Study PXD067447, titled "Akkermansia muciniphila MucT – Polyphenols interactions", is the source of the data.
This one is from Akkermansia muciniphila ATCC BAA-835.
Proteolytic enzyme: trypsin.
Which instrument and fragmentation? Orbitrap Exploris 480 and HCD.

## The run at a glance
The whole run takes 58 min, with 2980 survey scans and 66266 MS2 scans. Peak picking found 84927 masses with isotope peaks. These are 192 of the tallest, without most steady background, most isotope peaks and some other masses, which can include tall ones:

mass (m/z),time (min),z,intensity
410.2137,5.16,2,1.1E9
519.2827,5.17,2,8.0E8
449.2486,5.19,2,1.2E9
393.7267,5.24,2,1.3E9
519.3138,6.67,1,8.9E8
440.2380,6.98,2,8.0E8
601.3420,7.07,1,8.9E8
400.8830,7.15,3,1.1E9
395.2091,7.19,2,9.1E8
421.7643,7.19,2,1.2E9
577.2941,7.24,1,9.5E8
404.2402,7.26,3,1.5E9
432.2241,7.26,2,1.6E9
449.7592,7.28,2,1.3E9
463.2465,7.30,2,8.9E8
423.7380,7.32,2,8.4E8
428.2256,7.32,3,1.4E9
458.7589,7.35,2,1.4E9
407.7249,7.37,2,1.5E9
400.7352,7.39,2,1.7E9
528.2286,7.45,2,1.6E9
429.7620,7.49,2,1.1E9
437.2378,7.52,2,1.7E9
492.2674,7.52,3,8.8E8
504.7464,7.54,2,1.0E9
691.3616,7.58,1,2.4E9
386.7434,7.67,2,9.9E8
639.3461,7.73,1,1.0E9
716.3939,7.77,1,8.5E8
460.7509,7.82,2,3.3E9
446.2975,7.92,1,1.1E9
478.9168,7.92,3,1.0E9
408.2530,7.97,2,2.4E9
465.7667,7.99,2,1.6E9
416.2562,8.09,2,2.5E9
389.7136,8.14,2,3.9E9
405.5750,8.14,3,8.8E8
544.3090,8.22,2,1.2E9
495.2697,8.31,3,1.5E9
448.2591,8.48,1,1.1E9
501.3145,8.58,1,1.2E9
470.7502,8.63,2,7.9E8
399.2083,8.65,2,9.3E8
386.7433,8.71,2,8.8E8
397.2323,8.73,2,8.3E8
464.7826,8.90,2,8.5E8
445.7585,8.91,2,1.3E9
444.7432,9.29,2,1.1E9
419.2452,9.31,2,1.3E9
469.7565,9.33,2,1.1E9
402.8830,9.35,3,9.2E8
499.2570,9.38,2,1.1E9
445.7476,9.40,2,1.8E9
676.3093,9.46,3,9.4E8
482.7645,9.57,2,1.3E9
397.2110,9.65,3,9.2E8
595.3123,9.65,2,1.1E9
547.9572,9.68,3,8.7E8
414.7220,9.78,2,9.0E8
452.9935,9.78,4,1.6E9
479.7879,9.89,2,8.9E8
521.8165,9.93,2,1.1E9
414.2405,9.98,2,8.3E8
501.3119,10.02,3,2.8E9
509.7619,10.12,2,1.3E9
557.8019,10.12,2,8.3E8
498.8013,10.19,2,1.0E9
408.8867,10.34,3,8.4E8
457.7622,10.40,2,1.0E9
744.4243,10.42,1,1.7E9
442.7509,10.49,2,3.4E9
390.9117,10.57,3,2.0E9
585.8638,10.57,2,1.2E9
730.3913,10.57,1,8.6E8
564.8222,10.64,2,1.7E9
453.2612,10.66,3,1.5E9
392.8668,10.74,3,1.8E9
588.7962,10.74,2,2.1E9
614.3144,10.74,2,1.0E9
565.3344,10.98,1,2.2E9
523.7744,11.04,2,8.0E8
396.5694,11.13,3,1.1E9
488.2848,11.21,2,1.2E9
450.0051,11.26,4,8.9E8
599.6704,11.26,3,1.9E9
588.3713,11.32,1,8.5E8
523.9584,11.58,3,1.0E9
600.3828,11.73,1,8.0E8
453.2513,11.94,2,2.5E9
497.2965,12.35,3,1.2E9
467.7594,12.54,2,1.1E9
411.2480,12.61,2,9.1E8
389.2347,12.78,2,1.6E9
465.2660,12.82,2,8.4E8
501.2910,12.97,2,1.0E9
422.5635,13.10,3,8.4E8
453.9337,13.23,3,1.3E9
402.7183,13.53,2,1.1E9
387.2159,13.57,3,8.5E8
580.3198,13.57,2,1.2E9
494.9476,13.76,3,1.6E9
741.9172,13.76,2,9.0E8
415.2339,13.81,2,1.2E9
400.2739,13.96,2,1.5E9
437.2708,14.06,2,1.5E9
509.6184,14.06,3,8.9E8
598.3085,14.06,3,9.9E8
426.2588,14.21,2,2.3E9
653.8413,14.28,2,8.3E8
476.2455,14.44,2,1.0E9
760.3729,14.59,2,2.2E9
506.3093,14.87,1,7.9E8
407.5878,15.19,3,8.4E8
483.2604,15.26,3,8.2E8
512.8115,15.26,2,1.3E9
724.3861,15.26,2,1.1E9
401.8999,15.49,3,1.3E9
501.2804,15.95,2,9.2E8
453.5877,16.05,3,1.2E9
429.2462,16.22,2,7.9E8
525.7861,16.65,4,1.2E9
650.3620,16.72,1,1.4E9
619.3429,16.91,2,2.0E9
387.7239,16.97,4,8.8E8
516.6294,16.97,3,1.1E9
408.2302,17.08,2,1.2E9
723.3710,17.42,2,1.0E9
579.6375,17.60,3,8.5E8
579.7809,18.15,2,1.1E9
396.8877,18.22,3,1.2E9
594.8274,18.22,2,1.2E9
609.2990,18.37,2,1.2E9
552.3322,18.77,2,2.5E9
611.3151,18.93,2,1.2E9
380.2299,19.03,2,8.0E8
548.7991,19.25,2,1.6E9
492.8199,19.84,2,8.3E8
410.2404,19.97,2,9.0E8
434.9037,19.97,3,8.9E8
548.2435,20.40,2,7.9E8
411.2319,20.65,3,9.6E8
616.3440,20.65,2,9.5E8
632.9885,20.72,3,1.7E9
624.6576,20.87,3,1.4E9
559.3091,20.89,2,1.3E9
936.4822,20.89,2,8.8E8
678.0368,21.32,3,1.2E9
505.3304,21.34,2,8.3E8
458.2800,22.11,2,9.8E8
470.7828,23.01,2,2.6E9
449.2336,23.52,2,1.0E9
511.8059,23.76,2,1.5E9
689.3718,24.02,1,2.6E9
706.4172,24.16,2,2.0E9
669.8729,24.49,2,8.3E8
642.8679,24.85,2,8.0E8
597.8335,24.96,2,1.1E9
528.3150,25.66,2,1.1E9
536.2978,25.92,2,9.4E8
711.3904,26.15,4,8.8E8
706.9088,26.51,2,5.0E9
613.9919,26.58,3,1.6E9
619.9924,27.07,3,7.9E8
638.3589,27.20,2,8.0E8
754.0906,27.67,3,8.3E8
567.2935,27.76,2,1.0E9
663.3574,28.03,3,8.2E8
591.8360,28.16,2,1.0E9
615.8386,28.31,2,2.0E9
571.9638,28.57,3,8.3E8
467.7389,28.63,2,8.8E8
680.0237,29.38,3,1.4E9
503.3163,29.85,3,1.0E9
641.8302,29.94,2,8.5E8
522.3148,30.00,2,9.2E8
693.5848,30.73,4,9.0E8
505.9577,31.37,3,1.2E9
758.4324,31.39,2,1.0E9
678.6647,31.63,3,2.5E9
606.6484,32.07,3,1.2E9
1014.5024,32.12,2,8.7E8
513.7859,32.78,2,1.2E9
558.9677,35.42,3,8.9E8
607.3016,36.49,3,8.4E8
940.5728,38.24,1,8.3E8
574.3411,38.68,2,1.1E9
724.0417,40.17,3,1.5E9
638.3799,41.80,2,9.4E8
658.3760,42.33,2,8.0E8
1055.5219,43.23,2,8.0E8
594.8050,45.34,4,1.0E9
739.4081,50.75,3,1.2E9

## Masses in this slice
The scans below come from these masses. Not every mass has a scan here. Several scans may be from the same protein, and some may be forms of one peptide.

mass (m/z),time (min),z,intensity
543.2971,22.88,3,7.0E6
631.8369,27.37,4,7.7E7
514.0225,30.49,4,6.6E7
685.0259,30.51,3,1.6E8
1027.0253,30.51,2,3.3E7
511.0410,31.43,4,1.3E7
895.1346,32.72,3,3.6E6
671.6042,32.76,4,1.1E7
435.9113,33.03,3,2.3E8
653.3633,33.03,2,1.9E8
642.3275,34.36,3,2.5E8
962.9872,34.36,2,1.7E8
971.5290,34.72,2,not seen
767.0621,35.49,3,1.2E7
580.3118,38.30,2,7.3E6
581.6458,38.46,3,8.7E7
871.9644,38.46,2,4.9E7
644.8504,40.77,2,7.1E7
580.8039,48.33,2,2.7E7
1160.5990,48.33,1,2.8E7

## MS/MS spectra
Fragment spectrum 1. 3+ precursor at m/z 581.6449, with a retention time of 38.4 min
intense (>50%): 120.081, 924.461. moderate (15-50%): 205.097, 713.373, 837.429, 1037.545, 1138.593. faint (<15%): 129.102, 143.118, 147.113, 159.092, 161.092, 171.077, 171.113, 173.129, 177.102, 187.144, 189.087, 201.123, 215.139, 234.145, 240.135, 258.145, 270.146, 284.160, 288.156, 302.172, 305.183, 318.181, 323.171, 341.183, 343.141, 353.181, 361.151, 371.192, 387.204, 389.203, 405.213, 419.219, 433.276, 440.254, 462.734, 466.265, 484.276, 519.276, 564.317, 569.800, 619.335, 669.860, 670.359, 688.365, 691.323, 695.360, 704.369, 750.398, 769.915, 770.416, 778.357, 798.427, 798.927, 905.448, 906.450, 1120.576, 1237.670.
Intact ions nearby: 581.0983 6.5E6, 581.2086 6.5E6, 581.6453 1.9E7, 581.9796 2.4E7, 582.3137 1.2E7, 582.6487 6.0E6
Assignments:
120.081,F immonium
129.102,y1-18
143.118,int. GI-28
147.113,y1
159.092,W immonium
161.092,int. ST-28
171.077,int. ST-18
171.113,int. GI
173.129,int. IS-28
177.102,a2
187.144,int. TI-28
189.087,int. ST
201.123,int. IS
205.097,b2
215.139,int. TI
234.145,y2
240.135,int. GIS-18
258.145,int. GIS
284.160,int. IST-18
288.156,y3-17
302.172,int. IST
305.183,y3
318.181,b3
343.141,int. SSW-18
361.151,int. SSW
387.204,b4-18
389.203,int. STVT
405.213,b4
419.219,y7^2+
433.276,y4
462.734,y8^2+
519.276,y9^2+
564.317,y5
569.800,y10^2+
619.335,y11^2+
669.860,y12^2+
670.359,y12^2+ 13C
688.365,b7-18
704.369,y13-18^2+
713.373,y13^2+
750.398,y6
769.915,y14^2+
770.416,y14^2+ 13C
798.427,y15^2+
798.927,y15^2+ 13C
837.429,y7
906.450,y8-18
924.461,y8
1037.545,y9
1120.576,y10-18
1138.593,y10
1237.670,y11
Sequence: FGISTVTISSWMKASK (near certain)
From: Transposase IS3/IS911 family protein (Amuc_0127, B2ULS7)

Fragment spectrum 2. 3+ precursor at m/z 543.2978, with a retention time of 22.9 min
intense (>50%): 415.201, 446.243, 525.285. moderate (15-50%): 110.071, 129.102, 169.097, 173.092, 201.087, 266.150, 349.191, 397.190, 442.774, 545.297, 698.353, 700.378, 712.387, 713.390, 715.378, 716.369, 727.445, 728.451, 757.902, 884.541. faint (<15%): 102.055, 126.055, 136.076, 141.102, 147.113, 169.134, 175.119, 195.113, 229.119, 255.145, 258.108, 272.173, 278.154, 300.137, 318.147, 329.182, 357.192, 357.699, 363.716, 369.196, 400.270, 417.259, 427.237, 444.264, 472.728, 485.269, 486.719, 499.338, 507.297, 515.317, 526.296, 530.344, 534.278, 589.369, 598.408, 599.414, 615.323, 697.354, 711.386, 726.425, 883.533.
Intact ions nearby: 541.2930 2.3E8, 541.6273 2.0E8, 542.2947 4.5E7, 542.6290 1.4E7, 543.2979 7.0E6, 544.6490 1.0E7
Assignments:
102.055,E immonium
175.119,y1
229.119,b2
417.259,y3
530.344,y4
700.378,y12^2+
757.902,y13^2+
Sequence: LDALRAEAEELKNR (very likely)
From: Transposase IS3/IS911 family protein (Amuc_0127, B2ULS7)

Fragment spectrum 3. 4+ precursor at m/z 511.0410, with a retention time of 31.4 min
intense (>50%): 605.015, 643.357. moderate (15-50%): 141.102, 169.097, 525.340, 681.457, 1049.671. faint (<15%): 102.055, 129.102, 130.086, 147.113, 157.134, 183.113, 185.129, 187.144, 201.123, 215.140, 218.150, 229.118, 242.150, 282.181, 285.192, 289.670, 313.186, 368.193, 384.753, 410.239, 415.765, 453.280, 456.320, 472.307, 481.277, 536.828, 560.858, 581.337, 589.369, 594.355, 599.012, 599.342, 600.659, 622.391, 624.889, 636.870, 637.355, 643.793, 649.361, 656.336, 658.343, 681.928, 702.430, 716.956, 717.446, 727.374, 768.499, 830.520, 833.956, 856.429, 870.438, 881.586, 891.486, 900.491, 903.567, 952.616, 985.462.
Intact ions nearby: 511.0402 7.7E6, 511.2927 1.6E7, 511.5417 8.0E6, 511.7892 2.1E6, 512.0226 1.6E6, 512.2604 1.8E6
Assignments:
102.055,E immonium
129.102,y1-18
130.086,y1-17
147.113,y1
201.123,a2
218.150,y2
229.118,b2
415.765,y7^2+
472.307,y8^2+
536.828,y9^2+
581.337,y15^3+
605.015,y16^3+
636.870,y11^2+
643.357,y17^3+
702.430,y6
830.520,y7
Sequence: LDALRAEAEELKNRLTAK (near certain)
From: Transposase IS3/IS911 family protein (Amuc_0127, B2ULS7)

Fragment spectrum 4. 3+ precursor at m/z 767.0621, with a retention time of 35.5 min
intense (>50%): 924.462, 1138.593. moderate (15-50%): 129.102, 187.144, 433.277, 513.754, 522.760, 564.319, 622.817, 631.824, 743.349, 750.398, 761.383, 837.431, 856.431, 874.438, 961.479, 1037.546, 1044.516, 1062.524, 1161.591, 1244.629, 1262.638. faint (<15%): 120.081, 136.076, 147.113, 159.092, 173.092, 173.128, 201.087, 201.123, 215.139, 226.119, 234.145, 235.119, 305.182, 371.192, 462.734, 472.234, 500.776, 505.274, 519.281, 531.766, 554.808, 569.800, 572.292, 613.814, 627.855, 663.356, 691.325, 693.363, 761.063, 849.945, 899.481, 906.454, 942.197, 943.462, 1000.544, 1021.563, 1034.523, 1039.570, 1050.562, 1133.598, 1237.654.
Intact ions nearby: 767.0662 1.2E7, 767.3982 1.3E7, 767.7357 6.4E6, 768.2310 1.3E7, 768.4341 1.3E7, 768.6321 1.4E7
Relative to scan 1, the neutral mass is about 556.25 Da heavier. Shared peaks include scan 1's y7, y8, y8^2+, y9, y9^2+, y10, y10^2+ and y11. Shifted by that mass: that scan's b3 to 874.438 (b8 here), b4 to 961.479 (b9 here).
Assignments:
120.081,F immonium
129.102,y1-18
147.113,y1
159.092,W immonium
173.092,a2
173.128,int. IS-28
187.144,int. TI-28
201.087,b2
201.123,int. IS
215.139,int. TI
234.145,y2
305.182,y3
433.277,y4
462.734,y8^2+
472.234,b9-18^2+
519.281,y9^2+
522.760,b10-18^2+
531.766,b10^2+
564.319,y5
569.800,y10^2+
572.292,b11-18^2+
622.817,b12-18^2+
631.824,b12^2+
743.349,b7-18
750.398,y6
761.063,p-18^3+
761.383,p-17^3+
837.431,y7
856.431,b8-18
874.438,b8
906.454,y8-18
924.462,y8
943.462,b9-18
961.479,b9
1034.523,a10
1037.546,y9
1044.516,b10-18
1062.524,b10
1133.598,a11
1138.593,y10
1161.591,b11
1237.654,y11
1244.629,b12-18
1262.638,b12
Sequence: EAAERFGISTVTISSWMKASK (near certain)
From: Transposase IS3/IS911 family protein (Amuc_0127, B2ULS7)

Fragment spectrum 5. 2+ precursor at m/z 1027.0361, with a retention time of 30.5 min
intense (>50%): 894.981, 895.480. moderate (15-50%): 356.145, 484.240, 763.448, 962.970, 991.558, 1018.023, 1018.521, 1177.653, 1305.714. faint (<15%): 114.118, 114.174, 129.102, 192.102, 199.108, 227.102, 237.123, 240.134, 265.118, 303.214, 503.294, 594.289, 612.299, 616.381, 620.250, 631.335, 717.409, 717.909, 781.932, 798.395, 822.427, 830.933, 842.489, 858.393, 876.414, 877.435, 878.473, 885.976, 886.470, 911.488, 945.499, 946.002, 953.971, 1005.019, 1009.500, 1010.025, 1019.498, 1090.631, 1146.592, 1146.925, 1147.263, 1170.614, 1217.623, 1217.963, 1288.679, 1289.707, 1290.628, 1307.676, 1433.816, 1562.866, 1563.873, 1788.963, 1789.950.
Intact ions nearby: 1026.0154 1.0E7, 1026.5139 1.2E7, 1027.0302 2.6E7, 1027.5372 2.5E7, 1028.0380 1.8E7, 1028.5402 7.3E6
Assignments:
129.102,y1-18
199.108,int. TP
227.102,int. PE
237.123,a2
265.118,b2
303.214,y2
356.145,int. PEE
484.240,int. PEEK
503.294,y4
612.299,int. PEEKQ
616.381,y5
620.250,b5
717.409,y12^2+
717.909,y12^2+ 13C
763.448,y6
781.932,y13^2+
858.393,b7-18
876.414,b7
878.473,y7
885.976,y15-18^2+
886.470,y15-17^2+
894.981,y15^2+
895.480,y15^2+ 13C
945.499,y16^2+
946.002,y16^2+ 13C
953.971,b16^2+
991.558,y8
1018.023,p-18^2+
1018.521,p-17^2+
1090.631,y9
1177.653,y10
1288.679,y11-17
1290.628,b11
1305.714,y11
1433.816,y12
1562.866,y13
1563.873,y13 13C
1788.963,y15
Sequence: YTPEEKQSVLDFIAERK (near certain)
From: Transposase IS3/IS911 family protein (Amuc_0127, B2ULS7)

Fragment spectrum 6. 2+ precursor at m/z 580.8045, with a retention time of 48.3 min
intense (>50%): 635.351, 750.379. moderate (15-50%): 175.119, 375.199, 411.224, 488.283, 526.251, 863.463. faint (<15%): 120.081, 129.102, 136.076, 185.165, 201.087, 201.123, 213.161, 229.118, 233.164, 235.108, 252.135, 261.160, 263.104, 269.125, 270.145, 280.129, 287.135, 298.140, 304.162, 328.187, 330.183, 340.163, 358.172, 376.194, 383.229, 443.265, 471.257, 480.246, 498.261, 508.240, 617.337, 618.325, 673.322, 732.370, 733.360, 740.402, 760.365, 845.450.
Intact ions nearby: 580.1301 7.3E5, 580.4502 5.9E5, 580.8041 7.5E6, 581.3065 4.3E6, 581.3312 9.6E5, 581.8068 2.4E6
Assignments:
120.081,F immonium
175.119,y1
185.165,int. VL-28
201.087,int. AE
201.123,int. LD-28
213.161,int. VL
229.118,int. LD
233.164,int. FI-28
235.108,int. DF-28
261.160,int. FI
263.104,int. DF
270.145,a3
280.129,b3-18
287.135,y2-17
298.140,b3
304.162,y2
328.187,int. VLD
358.172,y3-17
375.199,y3
383.229,a4
411.224,b4
471.257,y4-17
488.283,y4
508.240,b5-18
526.251,b5
617.337,y5-18
618.325,y5-17
635.351,y5
673.322,b6
732.370,y6-18
750.379,y6
845.450,y7-18
863.463,y7
Sequence: [Gln->pyro-Glu]-QSVLDFIAER (near certain)
From: Transposase IS3/IS911 family protein (Amuc_0127, B2ULS7)

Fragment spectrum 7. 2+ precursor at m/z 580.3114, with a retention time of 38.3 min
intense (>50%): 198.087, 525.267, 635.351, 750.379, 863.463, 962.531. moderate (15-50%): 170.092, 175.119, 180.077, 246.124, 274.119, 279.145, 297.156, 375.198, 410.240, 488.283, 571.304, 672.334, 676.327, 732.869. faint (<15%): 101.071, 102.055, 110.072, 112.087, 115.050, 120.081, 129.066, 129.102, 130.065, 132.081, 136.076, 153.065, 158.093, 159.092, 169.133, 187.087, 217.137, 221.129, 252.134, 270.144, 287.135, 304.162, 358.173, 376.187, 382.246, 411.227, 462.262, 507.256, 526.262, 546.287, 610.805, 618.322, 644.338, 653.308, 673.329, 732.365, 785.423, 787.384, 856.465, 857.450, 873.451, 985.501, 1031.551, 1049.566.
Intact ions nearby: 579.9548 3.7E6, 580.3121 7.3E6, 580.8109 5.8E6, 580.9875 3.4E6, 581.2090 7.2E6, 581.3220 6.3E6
Against scan 6, the neutral mass is about 0.99 Da lighter. Shared peaks include scan 6's y1, y2, y3, y4, y5, y6 and y7. Shifted by that mass: scan 6's b3 to 297.156, b4 to 410.240, b5 to 525.267, b6 to 672.334.
Assignments:
101.071,a1
102.055,E immonium
112.087,R-17 immonium
120.081,F immonium
158.093,y1-17
170.092,a2
175.119,y1
180.077,b2-18
198.087,b2
279.145,b3-18
287.135,y2-17
297.156,b3
304.162,y2
358.173,y3-17
375.198,y3
376.187,int. LDF
382.246,a4
410.240,b4
488.283,y4
507.256,b5-18
525.267,b5
571.304,p-18^2+
618.322,y5-17
635.351,y5
644.338,a6
672.334,b6
732.365,y6-18
750.379,y6
785.423,b7
863.463,y7
962.531,y8
985.501,b9
1031.551,y9
Sequence: QS[Dehydrated]VLDFIAER (very likely)
From: Transposase IS3/IS911 family protein (Amuc_0127, B2ULS7)

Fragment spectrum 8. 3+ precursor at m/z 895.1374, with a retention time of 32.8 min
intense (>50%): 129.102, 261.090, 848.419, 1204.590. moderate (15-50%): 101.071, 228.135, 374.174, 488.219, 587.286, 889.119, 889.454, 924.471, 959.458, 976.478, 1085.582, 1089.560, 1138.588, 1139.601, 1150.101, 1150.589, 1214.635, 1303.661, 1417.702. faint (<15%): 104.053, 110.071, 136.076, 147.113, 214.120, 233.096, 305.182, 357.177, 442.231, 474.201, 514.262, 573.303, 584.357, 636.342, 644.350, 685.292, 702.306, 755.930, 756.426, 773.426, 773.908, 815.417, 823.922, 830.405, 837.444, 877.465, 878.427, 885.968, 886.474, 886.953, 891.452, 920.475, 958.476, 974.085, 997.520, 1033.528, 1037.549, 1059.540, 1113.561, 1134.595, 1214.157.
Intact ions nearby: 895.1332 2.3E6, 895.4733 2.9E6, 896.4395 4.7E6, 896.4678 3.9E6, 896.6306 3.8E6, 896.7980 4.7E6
Against scan 4, the neutral mass is about 384.23 Da heavier. Recurring here: scan 4's y1, y3, y7, y8, y9 and y10. Moved by the same mass, divided by the ion's charge: that scan's b12^2+ to 823.922 (b16^2+ here).
Assignments:
101.071,a2
104.053,M immonium
129.102,y1-18
147.113,y1
305.182,y3
514.262,b5
815.417,b16-17^2+
823.922,b16^2+
837.444,y7
889.119,p-18^3+
889.454,p-17^3+
924.471,y8
1037.549,y9
1085.582,y20^2+
1138.588,y10
1139.601,y10 13C
1150.101,y21^2+
1214.157,y22^2+
Sequence: GAQKEAAERFGISTVTISSWMKASK (very likely)
From: Transposase IS3/IS911 family protein (Amuc_0127, B2ULS7)
Looks chimeric with: MEINVDIQPDCTATLK, 2+, precursor 895.94. Ions: b2 261.090, b3 374.174, b4 488.219, b5 587.286, y6 636.342, y8 848.419, y9 976.478, y10 1089.560, y11 1204.590, y12 1303.661, y13 1417.702

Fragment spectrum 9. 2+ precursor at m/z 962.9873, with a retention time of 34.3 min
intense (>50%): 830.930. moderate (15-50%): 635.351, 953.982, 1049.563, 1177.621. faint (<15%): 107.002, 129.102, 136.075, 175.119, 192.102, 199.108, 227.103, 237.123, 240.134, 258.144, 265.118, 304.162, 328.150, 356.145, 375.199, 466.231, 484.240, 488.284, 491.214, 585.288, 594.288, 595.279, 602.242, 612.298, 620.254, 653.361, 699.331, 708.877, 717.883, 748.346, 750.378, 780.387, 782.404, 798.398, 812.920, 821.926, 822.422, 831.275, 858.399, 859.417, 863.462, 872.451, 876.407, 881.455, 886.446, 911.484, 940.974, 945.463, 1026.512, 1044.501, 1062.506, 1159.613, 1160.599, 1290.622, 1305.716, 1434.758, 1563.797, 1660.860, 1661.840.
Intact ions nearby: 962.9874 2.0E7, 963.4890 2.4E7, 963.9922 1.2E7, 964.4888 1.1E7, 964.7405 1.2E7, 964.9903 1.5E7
Relative to scan 5, this peptide measures about 128.10 Da lighter. The peaks in common include that scan's b2, b5, b7 and b11. Shifted by that mass: that scan's y2 to 175.119 (y1 here), y4 to 375.199 (y3 here), y5 to 488.284 (y4 here), y6 to 635.351 (y5 here), y7 to 750.378 (y6 here).
Assignments:
136.075,Y immonium
175.119,y1
199.108,int. TP
227.103,int. PE
237.123,a2
240.134,int. EK-18
258.144,int. EK
265.118,b2
304.162,y2
328.150,int. TPE
356.145,int. PEE
375.199,y3
484.240,int. PEEK
488.284,y4
491.214,b4
602.242,b5-18
612.298,int. PEEKQ
620.254,b5
635.351,y5
653.361,y11^2+
699.331,int. PEEKQS
708.877,y12-18^2+
717.883,y12^2+
748.346,b6
750.378,y6
782.404,y13^2+
821.926,y14-18^2+
822.422,y14-17^2+
830.930,y14^2+
858.399,b7-18
863.462,y7
872.451,y15-18^2+
876.407,b7
881.455,y15^2+
953.982,p-18^2+
1044.501,b9-18
1049.563,y9
1062.506,b9
1159.613,y10-18
1160.599,y10-17
1177.621,y10
1290.622,b11
1305.716,y11
1434.758,y12
1563.797,y13
1660.860,y14
Sequence: YTPEEKQSVLDFIAER (near certain)
From: Transposase IS3/IS911 family protein (Amuc_0127, B2ULS7)

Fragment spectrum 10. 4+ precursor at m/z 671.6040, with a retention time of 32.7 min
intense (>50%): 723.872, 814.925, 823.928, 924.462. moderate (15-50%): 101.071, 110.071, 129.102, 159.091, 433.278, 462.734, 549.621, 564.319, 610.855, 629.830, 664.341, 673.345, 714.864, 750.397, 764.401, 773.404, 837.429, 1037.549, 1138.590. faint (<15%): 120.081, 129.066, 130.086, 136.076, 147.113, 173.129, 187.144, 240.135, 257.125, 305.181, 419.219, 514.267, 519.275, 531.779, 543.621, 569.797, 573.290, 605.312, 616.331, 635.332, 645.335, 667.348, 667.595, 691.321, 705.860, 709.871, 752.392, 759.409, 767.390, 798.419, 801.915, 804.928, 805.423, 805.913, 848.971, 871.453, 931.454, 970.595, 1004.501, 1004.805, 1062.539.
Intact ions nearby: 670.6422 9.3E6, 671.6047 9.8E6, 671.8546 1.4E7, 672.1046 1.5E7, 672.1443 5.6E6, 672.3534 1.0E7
Same neutral mass as scan 8, at another charge and at about the same time. The peaks in common include that scan's b5, b16^2+, y1, y3, y7, y8, y9 and y10.
Assignments:
101.071,a2
120.081,F immonium
129.066,b2
129.102,y1-18
130.086,y1-17
147.113,y1
159.091,W immonium
257.125,b3
305.181,y3
419.219,y7^2+
433.278,y4
462.734,y8^2+
514.267,b5
519.275,y9^2+
549.621,b16^3+
564.319,y5
569.797,y10^2+
573.290,b11^2+
616.331,b18^3+
629.830,b12^2+
645.335,b19^3+
664.341,b13-18^2+
667.348,p-17^4+
667.595,p-17^4+ 13C
673.345,b13^2+
714.864,b14-18^2+
723.872,b14^2+
750.397,y6
764.401,b15-18^2+
773.404,b15^2+
798.419,y15^2+
814.925,b16-18^2+
823.928,b16^2+
837.429,y7
871.453,b17-18^2+
924.462,y8
1037.549,y9
1138.590,y10
Sequence: GAQKEAAERFGISTVTISSWMKASK (near certain)
From: Transposase IS3/IS911 family protein (Amuc_0127, B2ULS7)

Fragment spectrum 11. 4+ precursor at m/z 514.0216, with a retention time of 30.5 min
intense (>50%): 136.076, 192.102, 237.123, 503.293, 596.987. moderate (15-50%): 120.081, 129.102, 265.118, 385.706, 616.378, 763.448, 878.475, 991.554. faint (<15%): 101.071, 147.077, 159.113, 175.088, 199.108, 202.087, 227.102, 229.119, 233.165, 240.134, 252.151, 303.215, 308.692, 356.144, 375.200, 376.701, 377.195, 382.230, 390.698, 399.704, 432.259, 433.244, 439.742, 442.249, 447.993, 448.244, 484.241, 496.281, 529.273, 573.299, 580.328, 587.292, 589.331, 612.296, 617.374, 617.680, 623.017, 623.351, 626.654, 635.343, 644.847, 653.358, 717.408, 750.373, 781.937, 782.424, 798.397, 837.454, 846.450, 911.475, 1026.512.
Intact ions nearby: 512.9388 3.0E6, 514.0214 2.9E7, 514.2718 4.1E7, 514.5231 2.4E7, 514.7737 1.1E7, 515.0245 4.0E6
Same neutral mass as scan 5, at another charge and at about the same time. Recurring here: scan 5's y2, y4, y5, y6, y7, y8, y12^2+ and y13^2+.
Assignments:
101.071,Q immonium
120.081,F immonium
129.102,y1-18
136.076,Y immonium
199.108,int. TP
227.102,int. PE
229.119,int. LD
237.123,a2
252.151,y4^2+
265.118,b2
303.215,y2
308.692,y5^2+
356.144,int. PEE
382.230,y6^2+
432.259,y3
439.742,y7^2+
447.993,y15^4+
448.244,y15^4+ 13C
484.241,int. PEEK
496.281,y8^2+
503.293,y4
580.328,y10-18^2+
589.331,y10^2+
596.987,y15^3+
612.296,int. PEEKQ
616.378,y5
644.847,y11-17^2+
653.358,y11^2+
717.408,y12^2+
763.448,y6
781.937,y13^2+
837.454,y14-18^2+
846.450,y14^2+
878.475,y7
991.554,y8
Sequence: YTPEEKQSVLDFIAERK (near certain)
From: Transposase IS3/IS911 family protein (Amuc_0127, B2ULS7)

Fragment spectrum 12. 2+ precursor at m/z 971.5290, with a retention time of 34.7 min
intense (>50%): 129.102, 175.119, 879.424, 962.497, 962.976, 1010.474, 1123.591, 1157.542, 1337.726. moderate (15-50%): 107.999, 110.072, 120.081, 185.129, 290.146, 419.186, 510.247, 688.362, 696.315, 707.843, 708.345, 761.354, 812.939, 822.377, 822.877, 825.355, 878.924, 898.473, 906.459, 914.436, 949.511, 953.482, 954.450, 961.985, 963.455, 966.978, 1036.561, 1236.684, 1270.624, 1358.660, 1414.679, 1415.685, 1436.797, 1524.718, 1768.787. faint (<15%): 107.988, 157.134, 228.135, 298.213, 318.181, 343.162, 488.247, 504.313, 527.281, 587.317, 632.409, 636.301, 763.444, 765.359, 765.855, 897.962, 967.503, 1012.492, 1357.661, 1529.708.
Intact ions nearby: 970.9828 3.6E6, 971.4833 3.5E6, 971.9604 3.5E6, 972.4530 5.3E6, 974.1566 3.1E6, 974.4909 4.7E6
Relative to scan 1, this peptide measures about 199.13 Da heavier. Recurring here: scan 1's b3. Shifted by that mass: that scan's y3 to 504.313 (y5 here), y4 to 632.409 (y6 here), y5 to 763.444 (y7 here), y7 to 1036.561 (y9 here), y8 to 1123.591 (y10 here).
Assignments:
120.081,F immonium
129.102,y1-18
318.181,b3
488.247,b5-18
504.313,y5
587.317,b6-18
632.409,y6
688.362,b7-18
763.444,y7
812.939,y15^2+
898.473,b17^2+
1036.561,y9
1123.591,y10
1236.684,y11
1337.726,y12
1436.797,y13
Sequence: FGISTVTISSWMKASKAK (near certain)
From: Transposase IS3/IS911 family protein (Amuc_0127, B2ULS7)
Looks chimeric with: LALNDGSIFGKEGEGFMR, 2+, precursor 970.98. Ions: y1 175.119, b2 185.129, b3 298.213, y4 510.247, b5 527.281, y6 696.315, y7 825.355, y9 1010.474, y10 1157.542, y11 1270.624, y12 1357.661, y13 1414.679, y14 1529.708

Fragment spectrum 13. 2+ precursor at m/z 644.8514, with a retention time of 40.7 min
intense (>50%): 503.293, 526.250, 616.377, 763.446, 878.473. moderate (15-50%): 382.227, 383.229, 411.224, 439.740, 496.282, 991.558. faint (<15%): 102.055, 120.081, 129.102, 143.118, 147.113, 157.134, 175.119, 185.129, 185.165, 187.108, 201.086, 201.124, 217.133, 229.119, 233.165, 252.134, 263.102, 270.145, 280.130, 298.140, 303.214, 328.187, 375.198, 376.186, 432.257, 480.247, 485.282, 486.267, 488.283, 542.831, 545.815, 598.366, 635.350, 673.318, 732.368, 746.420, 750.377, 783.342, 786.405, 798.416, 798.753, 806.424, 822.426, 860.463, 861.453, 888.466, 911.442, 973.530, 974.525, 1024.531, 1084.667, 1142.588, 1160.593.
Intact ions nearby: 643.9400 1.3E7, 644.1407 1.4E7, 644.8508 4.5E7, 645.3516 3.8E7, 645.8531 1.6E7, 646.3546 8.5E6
Against scan 6, this peptide measures about 128.09 Da heavier. Shared peaks include scan 6's b3, b4, b5 and b6. Moved by the same mass: that scan's y1 to 303.214 (y2 here), y2 to 432.257 (y3 here), y3 to 503.293 (y4 here), y4 to 616.377 (y5 here), y5 to 763.446 (y6 here).
Assignments:
102.055,E immonium
120.081,F immonium
129.102,y1-18
147.113,y1
157.134,int. IA-28
185.129,int. IA
187.108,int. SV
201.086,int. AE
201.124,int. LD-28
229.119,int. LD
263.102,int. DF
270.145,a3
280.130,b3-18
298.140,b3
303.214,y2
328.187,int. VLD
376.186,int. LDF
382.227,y6^2+
383.229,a4
411.224,b4
432.257,y3
439.740,y7^2+
485.282,y4-18
486.267,y4-17
496.282,y8^2+
503.293,y4
526.250,b5
545.815,y9^2+
598.366,y5-18
616.377,y5
673.318,b6
746.420,y6-17
763.446,y6
786.405,b7
860.463,y7-18
861.453,y7-17
878.473,y7
974.525,y8-17
991.558,y8
1142.588,b10
Sequence: [Gln->pyro-Glu]-QSVLDFIAERK (near certain)
From: Transposase IS3/IS911 family protein (Amuc_0127, B2ULS7)

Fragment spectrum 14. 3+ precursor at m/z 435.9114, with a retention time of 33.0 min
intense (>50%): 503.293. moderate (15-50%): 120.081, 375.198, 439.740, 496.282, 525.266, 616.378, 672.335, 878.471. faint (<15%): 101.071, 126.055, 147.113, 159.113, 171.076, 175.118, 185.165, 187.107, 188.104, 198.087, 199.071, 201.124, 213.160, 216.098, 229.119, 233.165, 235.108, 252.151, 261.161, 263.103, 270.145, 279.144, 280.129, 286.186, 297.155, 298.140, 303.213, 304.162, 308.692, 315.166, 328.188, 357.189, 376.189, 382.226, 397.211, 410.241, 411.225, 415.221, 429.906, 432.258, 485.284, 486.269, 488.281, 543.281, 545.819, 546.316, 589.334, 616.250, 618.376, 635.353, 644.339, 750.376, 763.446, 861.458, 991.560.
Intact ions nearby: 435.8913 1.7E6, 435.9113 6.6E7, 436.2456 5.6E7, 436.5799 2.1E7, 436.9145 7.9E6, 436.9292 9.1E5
Compared with scan 13, the neutral mass is about 17.02 Da heavier. Recurring here: scan 13's y5, y6, y6^2+, y7, y7^2+, y8, y8^2+ and y9^2+. Shifted by that mass: that scan's b3 to 315.166, b5 to 543.281.
Assignments:
101.071,a1
120.081,F immonium
147.113,y1
159.113,int. SV-28
185.165,int. VL-28
187.107,int. SV
188.104,a2
198.087,b2-18
199.071,b2-17
201.124,int. LD-28
213.160,int. VL
216.098,b2
229.119,int. LD
233.165,int. FI-28
235.108,int. DF-28
252.151,y4^2+
261.161,int. FI
263.103,int. DF
286.186,y2-17
297.155,b3-18
298.140,b3-17
303.213,y2
308.692,y5^2+
315.166,b3
328.188,int. VLD
357.189,int. AER
376.189,int. LDF
382.226,y6^2+
410.241,b4-18
411.225,b4-17
415.221,int. SVLD
429.906,p-18^3+
432.258,y3
439.740,y7^2+
485.284,y4-18
486.269,y4-17
496.282,y8^2+
503.293,y4
525.266,b5-18
543.281,b5
545.819,y9^2+
546.316,y9^2+ 13C
589.334,y10^2+
616.378,y5
672.335,b6-18
763.446,y6
878.471,y7
991.560,y8
Sequence: QSVLDFIAERK (near certain)
From: Transposase IS3/IS911 family protein (Amuc_0127, B2ULS7)

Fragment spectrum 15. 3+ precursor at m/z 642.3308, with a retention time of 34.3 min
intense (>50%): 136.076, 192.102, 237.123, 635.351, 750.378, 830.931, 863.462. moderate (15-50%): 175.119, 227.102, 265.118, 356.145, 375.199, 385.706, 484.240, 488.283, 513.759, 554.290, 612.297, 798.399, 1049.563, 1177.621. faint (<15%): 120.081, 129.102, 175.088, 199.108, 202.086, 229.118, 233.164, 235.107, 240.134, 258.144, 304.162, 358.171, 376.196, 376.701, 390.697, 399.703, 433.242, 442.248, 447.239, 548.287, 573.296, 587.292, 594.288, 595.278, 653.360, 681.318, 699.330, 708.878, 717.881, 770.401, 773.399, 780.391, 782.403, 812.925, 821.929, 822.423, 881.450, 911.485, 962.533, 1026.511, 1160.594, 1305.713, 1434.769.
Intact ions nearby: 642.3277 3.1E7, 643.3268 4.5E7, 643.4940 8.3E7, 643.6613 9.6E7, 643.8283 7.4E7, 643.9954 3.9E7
Same neutral mass as scan 9, in a different charge state and at about the same time. Shared peaks include scan 9's y10, y11, y11^2+, y12, y12^2+, y13^2+, y14^2+ and y15^2+.
Assignments:
120.081,F immonium
136.076,Y immonium
175.119,y1
199.108,int. TP
227.102,int. PE
229.118,int. LD
237.123,a2
240.134,int. EK-18
258.144,int. EK
265.118,b2
304.162,y2
356.145,int. PEE
358.171,y3-17
375.199,y3
484.240,int. PEEK
488.283,y4
554.290,y14^3+
612.297,int. PEEKQ
635.351,y5
653.360,y11^2+
699.330,int. PEEKQS
708.878,y12-18^2+
717.881,y12^2+
750.378,y6
773.399,y13-18^2+
782.403,y13^2+
821.929,y14-18^2+
822.423,y14-17^2+
830.931,y14^2+
863.462,y7
881.450,y15^2+
962.533,y8
1049.563,y9
1160.594,y10-17
1177.621,y10
1305.713,y11
1434.769,y12
Sequence: YTPEEKQSVLDFIAER (near certain)
From: Transposase IS3/IS911 family protein (Amuc_0127, B2ULS7)

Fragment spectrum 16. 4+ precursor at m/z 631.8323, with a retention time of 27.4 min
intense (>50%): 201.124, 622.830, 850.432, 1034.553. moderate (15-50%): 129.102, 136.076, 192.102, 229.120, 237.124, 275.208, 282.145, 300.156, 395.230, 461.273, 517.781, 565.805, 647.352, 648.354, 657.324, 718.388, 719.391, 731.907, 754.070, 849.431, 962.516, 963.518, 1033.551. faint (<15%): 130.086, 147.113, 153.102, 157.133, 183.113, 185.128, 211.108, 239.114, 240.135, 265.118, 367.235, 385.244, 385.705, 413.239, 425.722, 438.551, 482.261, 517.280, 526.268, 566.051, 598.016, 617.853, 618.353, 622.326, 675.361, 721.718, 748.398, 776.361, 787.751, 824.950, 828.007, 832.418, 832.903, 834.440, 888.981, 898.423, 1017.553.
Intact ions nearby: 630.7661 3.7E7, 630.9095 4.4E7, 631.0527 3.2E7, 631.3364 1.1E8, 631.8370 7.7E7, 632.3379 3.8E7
Relative to scan 11, the neutral mass is about 471.24 Da heavier. The peaks in common include scan 11's b2. Moved by the same mass, divided by the ion's charge: that scan's y6^2+ to 617.853 (y10^2+ here), y7^2+ to 675.361 (y11^2+ here), y8^2+ to 731.907 (y12^2+ here), y10^2+ to 824.950 (y14^2+ here), y11^2+ to 888.981 (y15^2+ here).
Assignments:
129.102,y1-18
130.086,y1-17
136.076,Y immonium
147.113,y1
237.124,a2
265.118,b2
565.805,y19^4+
566.051,y19^4+ 13C
617.853,y10^2+
618.353,y5
675.361,y11^2+
721.718,y18^3+
731.907,y12^2+
754.070,y19^3+
787.751,y20^3+
824.950,y14^2+
888.981,y15^2+
1017.553,y17^2+
Sequence: YTPEEKQSVLDFIAERKTQNK (near certain)
From: Transposase IS3/IS911 family protein (Amuc_0127, B2ULS7)
Looks chimeric with: EVALMAWGEKK, 2+, precursor 631.34. Ions: b2 229.120, y2 275.208, b3 300.156, b4 413.239, y4 461.273, y5 647.352, y6 718.388, y7 849.431, y8 962.516, y9 1033.551

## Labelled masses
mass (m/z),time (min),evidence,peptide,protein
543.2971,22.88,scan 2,LDALRAEAEELKNR,Transposase IS3/IS911 family protein (B2ULS7)
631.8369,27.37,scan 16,YTPEEKQSVLDFIAERKTQNK,Transposase IS3/IS911 family protein (B2ULS7)
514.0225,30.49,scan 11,YTPEEKQSVLDFIAERK,Transposase IS3/IS911 family protein (B2ULS7)
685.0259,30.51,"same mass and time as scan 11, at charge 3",YTPEEKQSVLDFIAERK,Transposase IS3/IS911 family protein (B2ULS7)
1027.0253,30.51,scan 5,YTPEEKQSVLDFIAERK,Transposase IS3/IS911 family protein (B2ULS7)
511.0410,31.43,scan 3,LDALRAEAEELKNRLTAK,Transposase IS3/IS911 family protein (B2ULS7)
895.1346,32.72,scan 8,GAQKEAAERFGISTVTISSWMKASK,Transposase IS3/IS911 family protein (B2ULS7)
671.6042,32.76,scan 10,GAQKEAAERFGISTVTISSWMKASK,Transposase IS3/IS911 family protein (B2ULS7)
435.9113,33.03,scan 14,QSVLDFIAERK,Transposase IS3/IS911 family protein (B2ULS7)
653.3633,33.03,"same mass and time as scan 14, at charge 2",QSVLDFIAERK,Transposase IS3/IS911 family protein (B2ULS7)
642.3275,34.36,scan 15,YTPEEKQSVLDFIAER,Transposase IS3/IS911 family protein (B2ULS7)
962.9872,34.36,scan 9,YTPEEKQSVLDFIAER,Transposase IS3/IS911 family protein (B2ULS7)
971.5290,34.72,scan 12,FGISTVTISSWMKASKAK,Transposase IS3/IS911 family protein (B2ULS7)
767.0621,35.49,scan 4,EAAERFGISTVTISSWMKASK,Transposase IS3/IS911 family protein (B2ULS7)
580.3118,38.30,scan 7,QS[Dehydrated]VLDFIAER,Transposase IS3/IS911 family protein (B2ULS7)
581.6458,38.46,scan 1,FGISTVTISSWMKASK,Transposase IS3/IS911 family protein (B2ULS7)
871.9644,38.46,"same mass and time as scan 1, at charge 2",FGISTVTISSWMKASK,Transposase IS3/IS911 family protein (B2ULS7)
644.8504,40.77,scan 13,[Gln->pyro-Glu]-QSVLDFIAERK,Transposase IS3/IS911 family protein (B2ULS7)
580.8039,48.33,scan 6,[Gln->pyro-Glu]-QSVLDFIAER,Transposase IS3/IS911 family protein (B2ULS7)
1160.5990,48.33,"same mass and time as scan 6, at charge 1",[Gln->pyro-Glu]-QSVLDFIAER,Transposase IS3/IS911 family protein (B2ULS7)

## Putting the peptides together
- Scans 1, 2, 3, 4, 5, 6, 7, 8, 9, 10, 11, 12, 13, 14, 15 and 16: 11 peptides of Transposase IS3/IS911 family protein (Amuc_0127, B2ULS7). These scans cover residues 13-33, 35-61 and 107-124 of its 126 residues.